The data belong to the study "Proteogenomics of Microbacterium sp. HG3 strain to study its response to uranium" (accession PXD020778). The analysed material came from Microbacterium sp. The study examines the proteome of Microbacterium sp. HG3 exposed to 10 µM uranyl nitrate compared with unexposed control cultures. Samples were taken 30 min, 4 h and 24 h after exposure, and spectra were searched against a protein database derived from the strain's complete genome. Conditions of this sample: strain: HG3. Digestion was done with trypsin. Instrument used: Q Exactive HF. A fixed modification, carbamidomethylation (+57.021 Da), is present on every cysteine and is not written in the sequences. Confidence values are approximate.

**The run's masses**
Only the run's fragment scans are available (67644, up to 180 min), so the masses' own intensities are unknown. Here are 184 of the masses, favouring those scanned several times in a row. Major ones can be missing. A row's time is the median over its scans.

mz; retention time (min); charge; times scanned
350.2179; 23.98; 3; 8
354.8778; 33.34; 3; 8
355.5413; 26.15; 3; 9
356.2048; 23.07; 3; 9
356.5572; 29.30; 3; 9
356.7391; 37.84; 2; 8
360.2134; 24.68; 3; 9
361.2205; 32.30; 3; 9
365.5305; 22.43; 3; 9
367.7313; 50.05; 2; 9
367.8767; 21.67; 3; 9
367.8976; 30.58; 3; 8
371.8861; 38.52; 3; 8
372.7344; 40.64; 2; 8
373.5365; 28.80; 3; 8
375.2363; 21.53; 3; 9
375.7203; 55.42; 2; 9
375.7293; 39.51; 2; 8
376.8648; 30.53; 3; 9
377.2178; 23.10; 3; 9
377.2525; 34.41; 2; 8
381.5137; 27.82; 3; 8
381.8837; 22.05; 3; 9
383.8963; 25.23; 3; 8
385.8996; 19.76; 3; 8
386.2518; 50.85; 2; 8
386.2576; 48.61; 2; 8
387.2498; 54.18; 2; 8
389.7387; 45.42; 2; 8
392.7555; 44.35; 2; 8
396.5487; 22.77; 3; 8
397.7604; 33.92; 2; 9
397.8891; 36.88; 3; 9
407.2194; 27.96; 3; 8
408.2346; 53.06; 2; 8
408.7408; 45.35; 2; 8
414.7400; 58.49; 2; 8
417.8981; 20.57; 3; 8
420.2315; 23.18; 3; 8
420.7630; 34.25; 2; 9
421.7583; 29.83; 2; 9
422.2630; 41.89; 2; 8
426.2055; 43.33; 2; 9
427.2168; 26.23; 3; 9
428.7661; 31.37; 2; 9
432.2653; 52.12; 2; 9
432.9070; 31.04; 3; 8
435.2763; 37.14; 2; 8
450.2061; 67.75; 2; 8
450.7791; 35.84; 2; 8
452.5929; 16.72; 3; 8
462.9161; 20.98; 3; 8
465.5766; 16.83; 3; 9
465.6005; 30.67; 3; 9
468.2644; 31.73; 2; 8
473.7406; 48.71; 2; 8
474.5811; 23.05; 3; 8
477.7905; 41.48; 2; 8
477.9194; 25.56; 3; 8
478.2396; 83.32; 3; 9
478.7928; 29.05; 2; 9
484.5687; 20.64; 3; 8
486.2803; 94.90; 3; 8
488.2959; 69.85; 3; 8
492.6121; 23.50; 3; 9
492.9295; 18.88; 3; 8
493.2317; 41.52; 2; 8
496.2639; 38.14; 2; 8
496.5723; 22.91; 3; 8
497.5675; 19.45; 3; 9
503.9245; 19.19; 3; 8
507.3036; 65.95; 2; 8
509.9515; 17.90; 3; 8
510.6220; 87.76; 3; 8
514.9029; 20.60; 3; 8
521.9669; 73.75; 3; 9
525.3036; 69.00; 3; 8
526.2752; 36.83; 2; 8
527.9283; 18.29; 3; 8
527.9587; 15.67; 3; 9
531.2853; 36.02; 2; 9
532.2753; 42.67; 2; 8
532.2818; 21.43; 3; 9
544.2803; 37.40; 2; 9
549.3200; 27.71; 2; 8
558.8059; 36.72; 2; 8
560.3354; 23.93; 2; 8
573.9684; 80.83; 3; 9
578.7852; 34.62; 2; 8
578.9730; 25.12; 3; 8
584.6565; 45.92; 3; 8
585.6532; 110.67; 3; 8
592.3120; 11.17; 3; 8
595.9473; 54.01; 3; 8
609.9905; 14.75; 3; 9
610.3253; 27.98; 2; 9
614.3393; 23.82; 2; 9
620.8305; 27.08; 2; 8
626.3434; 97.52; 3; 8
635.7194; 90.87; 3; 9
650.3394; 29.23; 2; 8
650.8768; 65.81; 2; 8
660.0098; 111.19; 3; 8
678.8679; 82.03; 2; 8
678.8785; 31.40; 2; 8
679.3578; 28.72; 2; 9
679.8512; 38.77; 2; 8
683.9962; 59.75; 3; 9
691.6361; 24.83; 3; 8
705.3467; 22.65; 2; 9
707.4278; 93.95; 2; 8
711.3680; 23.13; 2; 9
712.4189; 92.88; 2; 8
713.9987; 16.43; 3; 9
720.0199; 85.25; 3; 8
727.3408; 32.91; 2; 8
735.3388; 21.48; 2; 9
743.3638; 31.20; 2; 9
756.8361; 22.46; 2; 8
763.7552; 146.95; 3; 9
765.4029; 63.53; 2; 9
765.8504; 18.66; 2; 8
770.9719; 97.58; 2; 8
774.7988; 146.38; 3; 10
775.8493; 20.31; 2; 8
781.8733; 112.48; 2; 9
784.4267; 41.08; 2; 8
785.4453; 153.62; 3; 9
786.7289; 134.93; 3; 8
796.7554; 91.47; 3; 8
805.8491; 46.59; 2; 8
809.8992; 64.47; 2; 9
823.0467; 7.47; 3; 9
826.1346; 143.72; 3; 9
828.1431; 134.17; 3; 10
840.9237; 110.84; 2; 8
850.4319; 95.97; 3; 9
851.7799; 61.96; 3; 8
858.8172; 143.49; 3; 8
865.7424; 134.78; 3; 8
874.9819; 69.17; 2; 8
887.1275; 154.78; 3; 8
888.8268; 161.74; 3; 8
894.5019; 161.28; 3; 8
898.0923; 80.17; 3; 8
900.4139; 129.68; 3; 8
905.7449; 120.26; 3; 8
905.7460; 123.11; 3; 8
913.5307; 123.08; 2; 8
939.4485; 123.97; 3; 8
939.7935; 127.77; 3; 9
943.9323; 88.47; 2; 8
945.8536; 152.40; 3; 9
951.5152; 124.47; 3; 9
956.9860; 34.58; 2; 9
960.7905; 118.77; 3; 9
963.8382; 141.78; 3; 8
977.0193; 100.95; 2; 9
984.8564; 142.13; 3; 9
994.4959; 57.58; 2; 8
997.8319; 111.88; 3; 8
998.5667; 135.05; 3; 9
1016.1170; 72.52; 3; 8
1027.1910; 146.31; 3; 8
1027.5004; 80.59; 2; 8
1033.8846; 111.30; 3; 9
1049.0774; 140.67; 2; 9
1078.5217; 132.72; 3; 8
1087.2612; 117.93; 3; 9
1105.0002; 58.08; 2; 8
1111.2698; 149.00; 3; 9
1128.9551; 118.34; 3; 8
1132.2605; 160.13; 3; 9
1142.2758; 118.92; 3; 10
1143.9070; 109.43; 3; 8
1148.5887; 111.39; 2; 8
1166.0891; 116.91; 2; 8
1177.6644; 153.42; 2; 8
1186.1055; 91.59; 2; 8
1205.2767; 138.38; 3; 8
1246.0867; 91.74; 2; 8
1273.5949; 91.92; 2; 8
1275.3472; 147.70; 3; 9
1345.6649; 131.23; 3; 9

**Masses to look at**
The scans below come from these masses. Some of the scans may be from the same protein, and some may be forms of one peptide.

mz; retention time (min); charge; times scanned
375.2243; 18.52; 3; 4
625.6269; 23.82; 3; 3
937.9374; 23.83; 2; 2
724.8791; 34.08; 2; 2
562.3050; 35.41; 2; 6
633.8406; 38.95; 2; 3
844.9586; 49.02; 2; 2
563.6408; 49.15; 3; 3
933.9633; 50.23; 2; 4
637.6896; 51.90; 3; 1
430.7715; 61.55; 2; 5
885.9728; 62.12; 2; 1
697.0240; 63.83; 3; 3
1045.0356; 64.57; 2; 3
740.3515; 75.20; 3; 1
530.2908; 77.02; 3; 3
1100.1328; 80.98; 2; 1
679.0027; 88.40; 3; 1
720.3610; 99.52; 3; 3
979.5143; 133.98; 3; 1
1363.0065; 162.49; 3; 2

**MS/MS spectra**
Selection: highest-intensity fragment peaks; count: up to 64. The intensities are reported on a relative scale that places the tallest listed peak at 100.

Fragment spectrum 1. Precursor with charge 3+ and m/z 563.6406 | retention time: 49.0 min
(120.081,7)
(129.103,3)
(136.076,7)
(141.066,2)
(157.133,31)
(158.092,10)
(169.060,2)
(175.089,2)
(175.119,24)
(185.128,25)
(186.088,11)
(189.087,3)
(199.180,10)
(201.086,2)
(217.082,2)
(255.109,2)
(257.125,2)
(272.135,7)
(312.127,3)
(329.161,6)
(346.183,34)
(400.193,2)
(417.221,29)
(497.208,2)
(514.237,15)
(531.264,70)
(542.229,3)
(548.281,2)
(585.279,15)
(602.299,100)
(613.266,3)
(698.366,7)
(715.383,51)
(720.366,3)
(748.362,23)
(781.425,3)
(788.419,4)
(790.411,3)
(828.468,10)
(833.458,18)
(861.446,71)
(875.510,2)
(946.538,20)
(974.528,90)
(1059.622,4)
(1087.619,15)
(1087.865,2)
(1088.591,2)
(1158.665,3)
Peptide: LAEDRYLIIANAGNR
Chance of being right: 99%
Interpreted peaks:
602.299 → y6+
974.528 → b8+
861.446 → b7+
531.264 → y5+
715.383 → y7+
346.183 → y3+
157.133 → a2+
417.221 → y4+
185.128 → b2+
175.119 → y1+
748.362 → b6+
946.538 → a8+
514.237 → y5-NH3+
1087.619 → b9+
585.279 → y6-NH3+
186.088 → AN internal
158.092 → y1-NH3+
828.468 → y8+
272.135 → y2-NH3+
698.366 → y7-NH3+
136.076 → immonium Y
329.161 → y3-NH3+
788.419 → y14++
1059.622 → a9+
720.366 → a6+
400.193 → y4-NH3+
548.281 → DRYL internal
201.086 → AE internal
257.125 → ANA internal

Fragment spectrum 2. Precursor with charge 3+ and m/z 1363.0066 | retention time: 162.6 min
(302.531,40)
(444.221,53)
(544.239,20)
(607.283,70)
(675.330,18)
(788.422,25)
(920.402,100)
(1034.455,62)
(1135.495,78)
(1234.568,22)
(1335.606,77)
Peptide: EFGLDLITTAPSVIYEVLTSDTGETVTVTNPSEYPDGR
Chance of being right: 60%
Alternative assignments: another sequence or form (prob. 40%)
Interpreted peaks:
920.402 → y8+
1135.495 → y10+
1335.606 → y12+
607.283 → y5+
1034.455 → y9+
444.221 → y4+
788.422 → b7+
1234.568 → y11+
544.239 → b5-H2O+
675.330 → b6+

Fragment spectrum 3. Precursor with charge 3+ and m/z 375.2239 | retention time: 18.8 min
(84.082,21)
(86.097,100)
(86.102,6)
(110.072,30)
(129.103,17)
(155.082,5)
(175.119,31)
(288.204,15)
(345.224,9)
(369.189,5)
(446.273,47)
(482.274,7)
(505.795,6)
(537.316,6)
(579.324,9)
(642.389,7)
Peptide: IPRDPVTAVR
Chance of being right: 99%
Interpreted peaks:
86.097 → immonium L/I
446.273 → y4+
175.119 → y1+
579.324 → b5+
345.224 → y3+
482.274 → b4+
642.389 → y6+
505.795 → y9++
369.189 → PRD internal

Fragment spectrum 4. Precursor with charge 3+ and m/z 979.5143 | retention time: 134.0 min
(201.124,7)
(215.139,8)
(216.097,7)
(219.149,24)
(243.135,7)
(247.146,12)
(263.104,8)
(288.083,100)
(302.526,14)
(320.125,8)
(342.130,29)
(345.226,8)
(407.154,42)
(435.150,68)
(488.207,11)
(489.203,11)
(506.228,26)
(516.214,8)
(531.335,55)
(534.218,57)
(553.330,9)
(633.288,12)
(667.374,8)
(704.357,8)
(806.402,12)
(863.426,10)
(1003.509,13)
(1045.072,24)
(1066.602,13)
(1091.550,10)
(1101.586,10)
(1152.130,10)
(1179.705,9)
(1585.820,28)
Peptide: DGDFVVTLGCGNVYQIIPQVLDSLRR via the M+2 peak
Chance of being right: 30%
Alternative assignments: DGDFVVTLGCGN(+0.98)VYQIIPQVLDSLRR via the M+1 peak (prob. 20%); DGDFVVTLGCGNVYQ(+0.98)IIPQVLDSLRR via the M+1 peak (prob. 5%); another sequence or form (prob. 45%)
Source protein: UDP-N-acetylmuramate--L-alanine ligase (murC, A0AAD3X627, Microbacterium maritypicum), if the peptide is right
Interpreted peaks for the first candidate:
288.083 → b3+
435.150 → b4+
534.218 → b5+
531.335 → y4+
407.154 → a4+
506.228 → a5+
219.149 → FV-CO internal
1066.602 → y9-NH3+
247.146 → FV internal
633.288 → b6+
320.125 → GDF internal
263.104 → DF internal
215.139 → TL internal
516.214 → b5-H2O+
201.124 → VT internal

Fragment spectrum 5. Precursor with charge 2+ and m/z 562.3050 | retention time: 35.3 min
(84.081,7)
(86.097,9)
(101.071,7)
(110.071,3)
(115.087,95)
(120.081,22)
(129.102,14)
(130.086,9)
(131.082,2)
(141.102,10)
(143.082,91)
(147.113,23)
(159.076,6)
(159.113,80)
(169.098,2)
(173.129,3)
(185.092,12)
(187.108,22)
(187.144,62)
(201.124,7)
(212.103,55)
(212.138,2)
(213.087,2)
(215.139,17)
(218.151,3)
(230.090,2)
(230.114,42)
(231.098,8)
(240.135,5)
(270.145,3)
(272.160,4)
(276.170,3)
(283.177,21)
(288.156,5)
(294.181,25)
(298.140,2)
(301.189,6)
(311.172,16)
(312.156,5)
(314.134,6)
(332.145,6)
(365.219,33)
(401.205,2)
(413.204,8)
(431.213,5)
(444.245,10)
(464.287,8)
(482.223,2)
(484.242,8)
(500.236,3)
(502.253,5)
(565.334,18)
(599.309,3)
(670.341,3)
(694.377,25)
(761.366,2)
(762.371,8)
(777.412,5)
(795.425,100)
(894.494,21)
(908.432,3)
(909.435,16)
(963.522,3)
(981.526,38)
Peptide: AASVTETVAFK
Chance of being right: 99%
Interpreted peaks:
795.425 → y7+
115.087 → a2+
143.082 → b2+
159.113 → SV-CO internal
212.103 → b3-H2O+
230.114 → b3+
981.526 → y9+
365.219 → y3+
294.181 → y2+
694.377 → y6+
147.113 → y1+
187.108 → SV internal
120.081 → immonium F
894.494 → y8+
565.334 → y5+
311.172 → b4-H2O+
129.102 → y1-H2O+
130.086 → y1-NH3+
464.287 → y4+
231.098 → TE internal
201.124 → VT internal
84.081 → immonium K-NH3
159.076 → AS internal
332.145 → TET internal
314.134 → TET-H2O internal
431.213 → VTET internal
777.412 → y7-H2O+
288.156 → SVT internal
272.160 → TVA internal
173.129 → VT-CO internal
276.170 → y2-H2O+
270.145 → SVT-H2O internal
963.522 → y9-H2O+
169.098 → SV-H2O internal
401.205 → ETVA internal
131.082 → AS-CO internal
213.087 → TE-H2O internal

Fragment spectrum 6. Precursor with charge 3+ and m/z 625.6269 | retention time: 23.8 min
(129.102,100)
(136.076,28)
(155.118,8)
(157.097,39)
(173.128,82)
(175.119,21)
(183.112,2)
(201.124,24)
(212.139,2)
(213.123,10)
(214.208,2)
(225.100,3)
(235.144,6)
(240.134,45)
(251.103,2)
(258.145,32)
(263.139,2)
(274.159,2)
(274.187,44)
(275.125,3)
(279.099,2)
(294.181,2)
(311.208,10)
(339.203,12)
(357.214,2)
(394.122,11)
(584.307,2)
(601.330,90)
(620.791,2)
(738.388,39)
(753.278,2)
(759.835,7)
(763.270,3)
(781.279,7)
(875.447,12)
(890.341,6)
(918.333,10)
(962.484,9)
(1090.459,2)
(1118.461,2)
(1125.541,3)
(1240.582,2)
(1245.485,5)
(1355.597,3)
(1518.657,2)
Peptide: GVTVYDDYSHHPTEVR
Chance of being right: 99%
Source protein: UDP-N-acetylmuramate--L-alanine ligase (murC, A0AAD3X627, Microbacterium maritypicum)
Interpreted peaks:
129.102 → a2+
601.330 → y5+
173.128 → VT-CO internal
240.134 → b3-H2O+
274.187 → y2+
157.097 → b2+
738.388 → y6+
258.145 → b3+
136.076 → immonium Y
201.124 → VT internal
175.119 → y1+
339.203 → b4-H2O+
875.447 → y7+
394.122 → YDD internal
962.484 → y8+
759.835 → y12++
235.144 → VY-CO internal
1125.541 → y9+
1355.597 → y11+
225.100 → SH internal
275.125 → HH internal
620.791 → y10++
183.112 → VT-H2O internal
263.139 → VY internal
1518.657 → y12+
584.307 → y5-NH3+
357.214 → b4+
251.103 → YS internal
279.099 → YD internal

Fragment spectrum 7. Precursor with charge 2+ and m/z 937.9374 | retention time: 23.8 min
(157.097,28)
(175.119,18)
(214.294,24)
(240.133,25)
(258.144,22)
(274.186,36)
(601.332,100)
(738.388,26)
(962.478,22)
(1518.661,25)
The same neutral mass as scan 6, in a different charge state and at about the same time. Recurring here: that scan's b2+, b3+, y1+, y2+, y5+, y6+, y8+ and y12+.
Peptide: GVTVYDDYSHHPTEVR
Chance of being right: 99%
Source protein: UDP-N-acetylmuramate--L-alanine ligase (murC, A0AAD3X627, Microbacterium maritypicum)
Interpreted peaks:
601.332 → y5+
274.186 → y2+
157.097 → b2+
738.388 → y6+
240.133 → b3-H2O+
1518.661 → y12+
962.478 → y8+
258.144 → b3+
175.119 → y1+

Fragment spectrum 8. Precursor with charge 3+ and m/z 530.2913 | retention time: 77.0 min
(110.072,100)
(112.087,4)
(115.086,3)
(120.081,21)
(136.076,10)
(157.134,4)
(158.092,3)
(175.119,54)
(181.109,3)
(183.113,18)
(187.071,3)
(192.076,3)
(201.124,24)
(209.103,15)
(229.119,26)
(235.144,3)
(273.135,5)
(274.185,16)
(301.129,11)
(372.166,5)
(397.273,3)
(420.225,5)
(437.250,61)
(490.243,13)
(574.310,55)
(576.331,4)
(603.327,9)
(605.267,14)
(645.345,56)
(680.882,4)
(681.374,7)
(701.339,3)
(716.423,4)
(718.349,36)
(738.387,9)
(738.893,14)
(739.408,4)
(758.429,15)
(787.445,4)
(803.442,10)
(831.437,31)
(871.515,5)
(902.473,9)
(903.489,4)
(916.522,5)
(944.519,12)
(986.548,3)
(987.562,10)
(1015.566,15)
Peptide: IDAFRDIIAHYVR
Chance of being right: 99%
Interpreted peaks:
110.072 → immonium H
437.250 → y3+
645.345 → y5+
574.310 → y4+
175.119 → y1+
718.349 → b6+
831.437 → b7+
229.119 → b2+
201.124 → a2+
120.081 → immonium F
274.185 → y2+
1015.566 → b9+
209.103 → AH internal
758.429 → y6+
738.893 → y12++ M+1
490.243 → DAFR internal
944.519 → b8+
301.129 → HY internal
987.562 → a9+
803.442 → a7+
136.076 → immonium Y
738.387 → y12++
603.327 → b5+
420.225 → y3-NH3+
871.515 → y7+
372.166 → AHY internal
916.522 → a8+
273.135 → HY-CO internal
112.087 → immonium R-NH3
680.882 → y11++
986.548 → y8+
181.109 → AH-CO internal
158.092 → y1-NH3+
187.071 → DA internal

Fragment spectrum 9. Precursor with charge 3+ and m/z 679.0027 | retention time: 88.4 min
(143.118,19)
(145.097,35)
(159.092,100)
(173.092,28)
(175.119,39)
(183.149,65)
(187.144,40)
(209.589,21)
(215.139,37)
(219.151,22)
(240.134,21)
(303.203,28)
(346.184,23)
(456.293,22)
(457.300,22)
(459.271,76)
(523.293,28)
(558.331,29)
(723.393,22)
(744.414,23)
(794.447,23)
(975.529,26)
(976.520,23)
Peptide: QVSPSDADTGYGLWVLGNR
Chance of being right: 90%
Interpreted peaks:
159.092 → immonium W
459.271 → y4+
175.119 → y1+
558.331 → y5+
744.414 → y6+
346.184 → y3+

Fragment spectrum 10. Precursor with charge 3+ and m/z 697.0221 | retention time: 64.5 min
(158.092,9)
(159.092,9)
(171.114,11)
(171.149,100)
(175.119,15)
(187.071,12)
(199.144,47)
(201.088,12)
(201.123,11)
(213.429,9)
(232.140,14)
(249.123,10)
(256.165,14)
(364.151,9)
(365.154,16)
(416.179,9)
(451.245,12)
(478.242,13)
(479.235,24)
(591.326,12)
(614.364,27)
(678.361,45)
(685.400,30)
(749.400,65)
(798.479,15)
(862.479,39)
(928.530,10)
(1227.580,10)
Peptide: VVGEASPTATNAELASLM(+15.99)VGR
Chance of being right: 90%
Interpreted peaks:
171.149 → a2+
749.400 → y7+
199.144 → b2+
678.361 → y6+
862.479 → y8+
685.400 → y7-CH4SO+
614.364 → y6-CH4SO+
175.119 → y1+
798.479 → y8-CH4SO+
232.140 → y2+
256.165 → b3+
478.242 → y4+
201.088 → EA internal
591.326 → y5+
187.071 → GE internal
201.123 → SL internal
1227.580 → b13+
416.179 → TNAE internal
158.092 → y1-NH3+

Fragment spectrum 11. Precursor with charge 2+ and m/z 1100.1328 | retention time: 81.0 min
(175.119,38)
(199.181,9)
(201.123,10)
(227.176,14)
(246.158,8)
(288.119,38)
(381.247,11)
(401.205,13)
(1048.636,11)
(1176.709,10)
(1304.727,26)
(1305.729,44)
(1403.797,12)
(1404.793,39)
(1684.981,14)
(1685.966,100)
Peptide: LLSEAPALVEQTKFNVLVAR via the M+1 peak
Chance of being right: 75%
Alternative assignments: LLSEAPALVEQTKFN(+0.98)VLVAR (prob. 10%)
Interpreted peaks for the first candidate:
1305.729 → y11+ M+1
1404.793 → y12+ M+1
288.119 → SEA internal
175.119 → y1+
1304.727 → y11+
227.176 → b2+
1684.981 → y15+
401.205 → LSEA internal
1403.797 → y12+
199.181 → a2+
246.158 → y2+

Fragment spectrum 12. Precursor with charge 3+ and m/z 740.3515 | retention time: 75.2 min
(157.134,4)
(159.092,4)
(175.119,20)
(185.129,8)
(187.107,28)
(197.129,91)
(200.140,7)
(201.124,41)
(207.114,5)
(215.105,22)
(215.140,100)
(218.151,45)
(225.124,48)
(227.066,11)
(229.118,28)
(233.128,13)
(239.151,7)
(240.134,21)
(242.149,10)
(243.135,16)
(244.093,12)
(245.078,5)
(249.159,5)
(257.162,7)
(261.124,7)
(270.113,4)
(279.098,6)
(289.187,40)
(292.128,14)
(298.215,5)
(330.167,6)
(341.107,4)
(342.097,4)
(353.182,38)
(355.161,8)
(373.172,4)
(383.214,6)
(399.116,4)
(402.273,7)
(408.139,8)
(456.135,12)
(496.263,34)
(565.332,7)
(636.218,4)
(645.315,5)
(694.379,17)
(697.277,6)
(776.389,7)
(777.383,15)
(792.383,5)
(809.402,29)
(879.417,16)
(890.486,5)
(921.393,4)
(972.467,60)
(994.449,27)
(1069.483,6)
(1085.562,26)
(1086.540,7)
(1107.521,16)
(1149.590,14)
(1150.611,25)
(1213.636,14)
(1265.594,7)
Peptide: ELQDDGGYQKIYDEYLAAK
Chance of being right: 90%
Interpreted peaks:
215.140 → a2+
972.467 → y8+
225.124 → b2-H2O+
218.151 → y2+
201.124 → y2-NH3+
289.187 → y3+
353.182 → b3-H2O+
809.402 → y7+
1085.562 → y9+
694.379 → y6+
243.135 → b2+
1213.636 → y10+
292.128 → YQ internal
244.093 → QD internal
227.066 → DE-H2O internal
242.149 → LQ internal
185.129 → LA internal
408.139 → YDE internal
257.162 → QK internal
200.140 → y2-H2O+
565.332 → y5+
402.273 → y4+
697.277 → b7-H2O+
279.098 → YD internal
792.383 → y7-NH3+
245.078 → DE internal
157.134 → LA-CO internal
Probable co-eluting peptide: DVGTIDSFFDAHR, 2+, precursor 740.35. Ions: y1+ 175.119, b2+ 215.105, b4+ 373.172, y3+ 383.214, y5+ 645.315, y7+ 879.417, y9+ 1107.521, y11+ 1265.594

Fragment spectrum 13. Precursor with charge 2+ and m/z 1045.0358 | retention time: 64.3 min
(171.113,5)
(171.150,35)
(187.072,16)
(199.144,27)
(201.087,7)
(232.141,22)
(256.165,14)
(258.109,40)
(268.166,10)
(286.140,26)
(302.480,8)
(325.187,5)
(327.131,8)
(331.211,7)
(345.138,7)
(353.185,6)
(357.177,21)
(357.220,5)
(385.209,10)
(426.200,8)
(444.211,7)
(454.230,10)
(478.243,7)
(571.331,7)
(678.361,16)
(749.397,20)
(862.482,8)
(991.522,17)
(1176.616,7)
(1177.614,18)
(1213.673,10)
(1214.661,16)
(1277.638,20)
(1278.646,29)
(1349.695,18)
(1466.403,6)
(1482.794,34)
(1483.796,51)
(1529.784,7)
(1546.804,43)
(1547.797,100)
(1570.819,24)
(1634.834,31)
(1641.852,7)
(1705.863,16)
The same neutral mass as scan 10, at another charge and at about the same time. The peaks in common include that scan's b2+, b3+, y2+, y4+, y6+, y7+ and y8+.
Peptide: VVGEASPTATNAELASLM(+15.99)VGR
Chance of being right: 98%
Interpreted peaks:
1483.796 → y15-CH4SO+ M+1
1546.804 → y15+
258.109 → GEA internal
171.150 → a2+
1482.794 → y15-CH4SO+
1278.646 → y12+ M+1
199.144 → b2+
286.140 → VGE internal
232.141 → y2+
357.177 → VGEA internal
1277.638 → y12+
749.397 → y7+
991.522 → y9+
678.361 → y6+
256.165 → b3+
385.209 → b4+
862.482 → y8+
345.138 → GEAS internal
478.243 → y4+
331.211 → y3+
1176.616 → y11+
1529.784 → y15-NH3+

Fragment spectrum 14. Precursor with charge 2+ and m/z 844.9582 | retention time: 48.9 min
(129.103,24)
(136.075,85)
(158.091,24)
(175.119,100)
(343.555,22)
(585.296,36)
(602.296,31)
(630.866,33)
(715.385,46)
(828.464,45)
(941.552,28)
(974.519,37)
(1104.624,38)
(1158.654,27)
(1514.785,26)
The same neutral mass as scan 1, in a different charge state and at about the same time. Shared peaks include scan 1's b8+, y1+, y6+, y7+ and y8+.
Peptide: LAEDRYLIIANAGNR
Chance of being right: 99%
Interpreted peaks:
175.119 → y1+
136.075 → immonium Y
715.385 → y7+
828.464 → y8+
1104.624 → y10+
974.519 → b8+
585.296 → b5+
630.866 → y11++
602.296 → y6+
941.552 → y9+
1158.654 → b10+
1514.785 → b14+
158.091 → y1-NH3+

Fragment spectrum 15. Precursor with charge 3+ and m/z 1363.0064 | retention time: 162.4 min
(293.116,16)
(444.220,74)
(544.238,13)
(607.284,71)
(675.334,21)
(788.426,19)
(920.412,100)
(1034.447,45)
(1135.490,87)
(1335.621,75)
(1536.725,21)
Peptide: EFGLDLITTAPSVIYEVLTSDTGETVTVTNPSEYPDGR
Chance of being right: 60%
Alternative assignments: another sequence or form (prob. 40%)
Interpreted peaks:
920.412 → y8+
1135.490 → y10+
1335.621 → y12+
444.220 → y4+
607.284 → y5+
1034.447 → y9+
675.334 → b6+
788.426 → b7+
293.116 → YE internal
544.238 → b5-H2O+

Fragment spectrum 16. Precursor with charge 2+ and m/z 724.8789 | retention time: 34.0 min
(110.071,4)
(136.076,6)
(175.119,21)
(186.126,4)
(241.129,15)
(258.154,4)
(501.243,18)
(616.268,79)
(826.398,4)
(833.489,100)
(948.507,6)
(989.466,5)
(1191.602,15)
Peptide: TRQDDPLYLTAR
Chance of being right: 99%
Interpreted peaks:
833.489 → y7+
616.268 → b5+
175.119 → y1+
501.243 → b4+
241.129 → b2-NH3+
1191.602 → y10+
948.507 → y8+
136.076 → immonium Y
989.466 → b8+
826.398 → b7+
258.154 → b2+

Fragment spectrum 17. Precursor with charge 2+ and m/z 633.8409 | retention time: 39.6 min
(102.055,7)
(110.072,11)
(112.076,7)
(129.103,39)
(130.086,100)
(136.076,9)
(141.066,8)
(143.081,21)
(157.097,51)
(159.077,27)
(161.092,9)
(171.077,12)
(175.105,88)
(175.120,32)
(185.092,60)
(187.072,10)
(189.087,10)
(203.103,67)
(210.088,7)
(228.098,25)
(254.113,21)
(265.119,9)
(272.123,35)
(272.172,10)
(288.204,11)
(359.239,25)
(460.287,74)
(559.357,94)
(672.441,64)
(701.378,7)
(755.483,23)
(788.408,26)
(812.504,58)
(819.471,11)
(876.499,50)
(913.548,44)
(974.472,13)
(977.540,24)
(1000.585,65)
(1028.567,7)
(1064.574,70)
Peptide: TTSTGM(+15.99)IVTALR
Chance of being right: 99%
Source protein: UDP-N-acetylmuramate--L-alanine ligase (murC, A0AAD3X627, Microbacterium maritypicum)
Interpreted peaks:
559.357 → y5+
175.105 → a2+
460.287 → y4+
1064.574 → y10+
203.103 → b2+
1000.585 → y10-CH4SO+
672.441 → y6+
185.092 → b2-H2O+
812.504 → y8-CH4SO+
876.499 → y8+
913.548 → y9-CH4SO+
272.123 → b3-H2O+
175.120 → y1+
159.077 → TG internal
359.239 → y3+
977.540 → y9+
755.483 → y7-CH4SO+
171.077 → TS-H2O internal
819.471 → y7+
288.204 → y2+
189.087 → TS internal
161.092 → TS-CO internal
141.066 → TG-H2O internal
1028.567 → b11-CH4SO+

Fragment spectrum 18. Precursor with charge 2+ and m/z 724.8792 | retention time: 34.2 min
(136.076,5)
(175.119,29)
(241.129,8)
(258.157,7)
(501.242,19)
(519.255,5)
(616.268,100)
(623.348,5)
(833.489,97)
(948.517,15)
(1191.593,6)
The same precursor as scan 16 and at about the same time. Recurring here: scan 16's b2+, b4+, b5+, y1+, y7+, y8+ and y10+.
Peptide: TRQDDPLYLTAR
Chance of being right: 90%
Interpreted peaks:
616.268 → b5+
833.489 → y7+
175.119 → y1+
501.242 → b4+
948.517 → y8+
241.129 → b2-NH3+
258.157 → b2+
1191.593 → y10+
136.076 → immonium Y
623.348 → y5+

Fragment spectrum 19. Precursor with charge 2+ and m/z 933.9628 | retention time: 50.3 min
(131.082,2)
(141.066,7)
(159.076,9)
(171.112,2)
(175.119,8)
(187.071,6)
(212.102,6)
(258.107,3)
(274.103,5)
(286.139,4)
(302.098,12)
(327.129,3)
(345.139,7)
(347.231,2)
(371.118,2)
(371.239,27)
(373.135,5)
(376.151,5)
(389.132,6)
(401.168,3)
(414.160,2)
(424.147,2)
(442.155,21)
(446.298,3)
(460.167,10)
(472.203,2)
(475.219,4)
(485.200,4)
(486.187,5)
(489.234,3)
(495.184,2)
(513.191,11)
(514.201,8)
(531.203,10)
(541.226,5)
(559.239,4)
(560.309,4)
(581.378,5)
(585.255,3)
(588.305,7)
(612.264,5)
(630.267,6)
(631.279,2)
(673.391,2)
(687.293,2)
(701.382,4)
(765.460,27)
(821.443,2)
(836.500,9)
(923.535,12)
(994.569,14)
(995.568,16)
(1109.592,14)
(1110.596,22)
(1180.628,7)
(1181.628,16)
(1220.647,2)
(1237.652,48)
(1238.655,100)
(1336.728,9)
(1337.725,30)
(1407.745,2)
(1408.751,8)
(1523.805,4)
Peptide: ASADDAVGADASAPSPIPVR
Chance of being right: 99%
Interpreted peaks:
1237.652 → y13+
371.239 → y3+
765.460 → y7+
442.155 → b5-H2O+
995.568 → y10+ M+1
994.569 → y10+
1109.592 → y11+
923.535 → y9+
302.098 → ADD internal
513.191 → b6-H2O+
460.167 → b5+
531.203 → b6+
1336.728 → y14+
159.076 → b2+
836.500 → y8+
175.119 → y1+
345.139 → b4+
1180.628 → y12+
141.066 → b2-H2O+
630.267 → b7+
389.132 → SADD internal
187.071 → AD internal
212.102 → b3-H2O+
373.135 → ADDA internal
581.378 → y5+
274.103 → SAD internal
612.264 → b7-H2O+
286.139 → DAV internal
327.129 → b4-H2O+
401.168 → DDAV internal
258.107 → ADA internal
131.082 → a2+
171.112 → AV internal
687.293 → b8+
1407.745 → y15+

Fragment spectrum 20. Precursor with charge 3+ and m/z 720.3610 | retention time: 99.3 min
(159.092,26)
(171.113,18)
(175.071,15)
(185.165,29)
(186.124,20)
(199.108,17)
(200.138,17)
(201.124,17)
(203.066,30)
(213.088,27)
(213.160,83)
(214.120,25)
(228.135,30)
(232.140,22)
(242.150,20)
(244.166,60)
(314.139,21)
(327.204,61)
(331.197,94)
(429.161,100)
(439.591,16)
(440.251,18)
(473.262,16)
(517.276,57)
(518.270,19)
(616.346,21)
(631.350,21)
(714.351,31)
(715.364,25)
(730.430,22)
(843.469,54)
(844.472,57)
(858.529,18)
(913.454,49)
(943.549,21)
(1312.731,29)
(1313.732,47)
Peptide: SDFPDTDPTLQVNLVWSPK
Chance of being right: 90%
Interpreted peaks:
429.161 → PDTD internal
331.197 → y3+
327.204 → VNL internal
244.166 → y2+
517.276 → y4+
844.472 → y7+ M+1
843.469 → y7+
714.351 → precursor-H2O+++
203.066 → b2+
159.092 → immonium W
616.346 → y5+
440.251 → PTLQ internal
175.071 → a2+

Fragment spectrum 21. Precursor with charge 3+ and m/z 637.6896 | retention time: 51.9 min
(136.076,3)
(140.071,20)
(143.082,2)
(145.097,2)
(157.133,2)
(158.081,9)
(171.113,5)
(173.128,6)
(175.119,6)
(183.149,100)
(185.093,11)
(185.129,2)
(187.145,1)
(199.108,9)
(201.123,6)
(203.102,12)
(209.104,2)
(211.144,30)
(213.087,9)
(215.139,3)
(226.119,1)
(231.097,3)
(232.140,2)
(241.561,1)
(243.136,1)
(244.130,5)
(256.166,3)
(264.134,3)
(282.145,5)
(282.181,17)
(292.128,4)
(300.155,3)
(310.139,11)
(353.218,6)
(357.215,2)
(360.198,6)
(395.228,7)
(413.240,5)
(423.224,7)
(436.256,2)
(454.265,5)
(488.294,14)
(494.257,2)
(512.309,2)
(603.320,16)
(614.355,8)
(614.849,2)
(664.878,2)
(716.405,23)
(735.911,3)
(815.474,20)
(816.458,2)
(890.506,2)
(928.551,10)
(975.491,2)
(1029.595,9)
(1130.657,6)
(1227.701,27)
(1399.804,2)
Peptide: ETPIAATPTTLVLDKQGR
Chance of being right: 50%
Alternative assignments: ETPIAATPTTLVIDKQGR (prob. 50%)
Source protein: Thiol-disulfide isomerase (MLI01_20600, A0A4Y4B5P8, Microbacterium maritypicum)
Interpreted peaks for the first candidate:
183.149 → PI-CO internal
211.144 → PI internal
1227.701 → y11+
716.405 → y6+
815.474 → y7+
282.181 → PIA internal
603.320 → y5+
488.294 → y4+
203.102 → a2+
310.139 → b3-H2O+
928.551 → y8+
213.087 → b2-H2O+
199.108 → TP internal
1029.595 → y9+
614.355 → y11++
423.224 → b4-H2O+
175.119 → y1+
1130.657 → y10+
360.198 → y3+
353.218 → PIAA internal
171.113 → TP-CO internal
454.265 → PIAAT internal
413.240 → PTTL internal
244.130 → DK internal
256.166 → IAA internal
300.155 → a3+
215.139 → TL internal
231.097 → b2+
735.911 → y14++
185.129 → IA internal
232.140 → y2+
143.082 → AA internal
664.878 → y12++
157.133 → IA-CO internal
1399.804 → y13+
494.257 → b5-H2O+
357.215 → LDK internal
512.309 → PTTLV internal
187.145 → TL-CO internal

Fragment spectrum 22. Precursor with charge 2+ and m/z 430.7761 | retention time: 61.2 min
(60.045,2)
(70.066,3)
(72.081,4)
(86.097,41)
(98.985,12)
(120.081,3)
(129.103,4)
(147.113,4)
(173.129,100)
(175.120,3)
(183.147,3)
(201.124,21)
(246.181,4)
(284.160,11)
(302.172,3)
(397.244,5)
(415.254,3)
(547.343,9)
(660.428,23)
Peptide: SILSTLVK
Chance of being right: 99%
Source protein: Thiol-disulfide isomerase (MLI01_20600, A0A4Y4B5P8, Microbacterium maritypicum)
Interpreted peaks:
173.129 → a2+
86.097 → immonium L/I
660.428 → y6+
201.124 → b2+
284.160 → LST-H2O internal
547.343 → y5+
147.113 → y1+
72.081 → immonium V
246.181 → y2+
129.103 → y1-H2O+
415.254 → ILST internal
302.172 → LST internal
60.045 → a1+

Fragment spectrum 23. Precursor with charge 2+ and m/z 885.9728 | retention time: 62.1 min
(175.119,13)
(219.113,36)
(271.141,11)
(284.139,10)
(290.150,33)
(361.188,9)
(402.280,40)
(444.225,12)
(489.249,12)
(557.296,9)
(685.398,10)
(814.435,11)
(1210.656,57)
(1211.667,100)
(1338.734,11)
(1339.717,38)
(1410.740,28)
Peptide: FAAAAGAPWLEAPDVRK via the M+1 peak
Chance of being right: 99%
Interpreted peaks:
1211.667 → y10+ M+1
1210.656 → y10+
402.280 → y3+
219.113 → b2+
290.150 → b3+
489.249 → b6+
1338.734 → y12+
814.435 → y7+
271.141 → AAAG internal
284.139 → PW internal
685.398 → y6+
361.188 → b4+
557.296 → y9++

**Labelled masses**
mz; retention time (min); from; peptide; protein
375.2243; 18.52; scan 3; IPRDPVTAVR; -
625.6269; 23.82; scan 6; GVTVYDDYSHHPTEVR; murC
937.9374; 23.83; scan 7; GVTVYDDYSHHPTEVR; murC
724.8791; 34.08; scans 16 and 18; TRQDDPLYLTAR; -
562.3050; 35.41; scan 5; AASVTETVAFK; -
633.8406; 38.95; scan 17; TTSTGM(+15.99)IVTALR; murC
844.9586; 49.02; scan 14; LAEDRYLIIANAGNR; -
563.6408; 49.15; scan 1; LAEDRYLIIANAGNR; -
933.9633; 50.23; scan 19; ASADDAVGADASAPSPIPVR; -
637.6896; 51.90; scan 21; ETPIAATPTTLVLDKQGR (I or L uncertain); Thiol-disulfide isomerase (A0A4Y4B5P8)
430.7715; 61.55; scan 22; SILSTLVK; Thiol-disulfide isomerase (A0A4Y4B5P8)
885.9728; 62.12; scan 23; FAAAAGAPWLEAPDVRK via the M+1 peak; -
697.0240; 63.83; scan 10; VVGEASPTATNAELASLM(+15.99)VGR; -
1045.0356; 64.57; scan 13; VVGEASPTATNAELASLM(+15.99)VGR; -
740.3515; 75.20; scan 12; ELQDDGGYQKIYDEYLAAK; -
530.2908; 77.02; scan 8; IDAFRDIIAHYVR; -
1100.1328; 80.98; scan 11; LLSEAPALVEQTKFNVLVAR via the M+1 peak (uncertain); -
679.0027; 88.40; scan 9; QVSPSDADTGYGLWVLGNR; -
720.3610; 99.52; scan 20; SDFPDTDPTLQVNLVWSPK; -
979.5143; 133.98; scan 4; DGDFVVTLGCGNVYQIIPQVLDSLRR via the M+2 peak (only a guess); murC, if the peptide is right
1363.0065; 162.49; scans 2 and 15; EFGLDLITTAPSVIYEVLTSDTGETVTVTNPSEYPDGR (uncertain); -

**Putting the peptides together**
- Scans 6, 7 and 17: 2 peptides of UDP-N-acetylmuramate--L-alanine ligase (murC, A0AAD3X627, Microbacterium maritypicum). These scans cover residues 126-137 and 327-342 of its 466 residues. Scan 4 may belong here too.
- Scans 21 and 22: 2 peptides of Thiol-disulfide isomerase (MLI01_20600, A0A4Y4B5P8, Microbacterium maritypicum). These scans cover residues 172-189 and 202-209 of its 216 residues.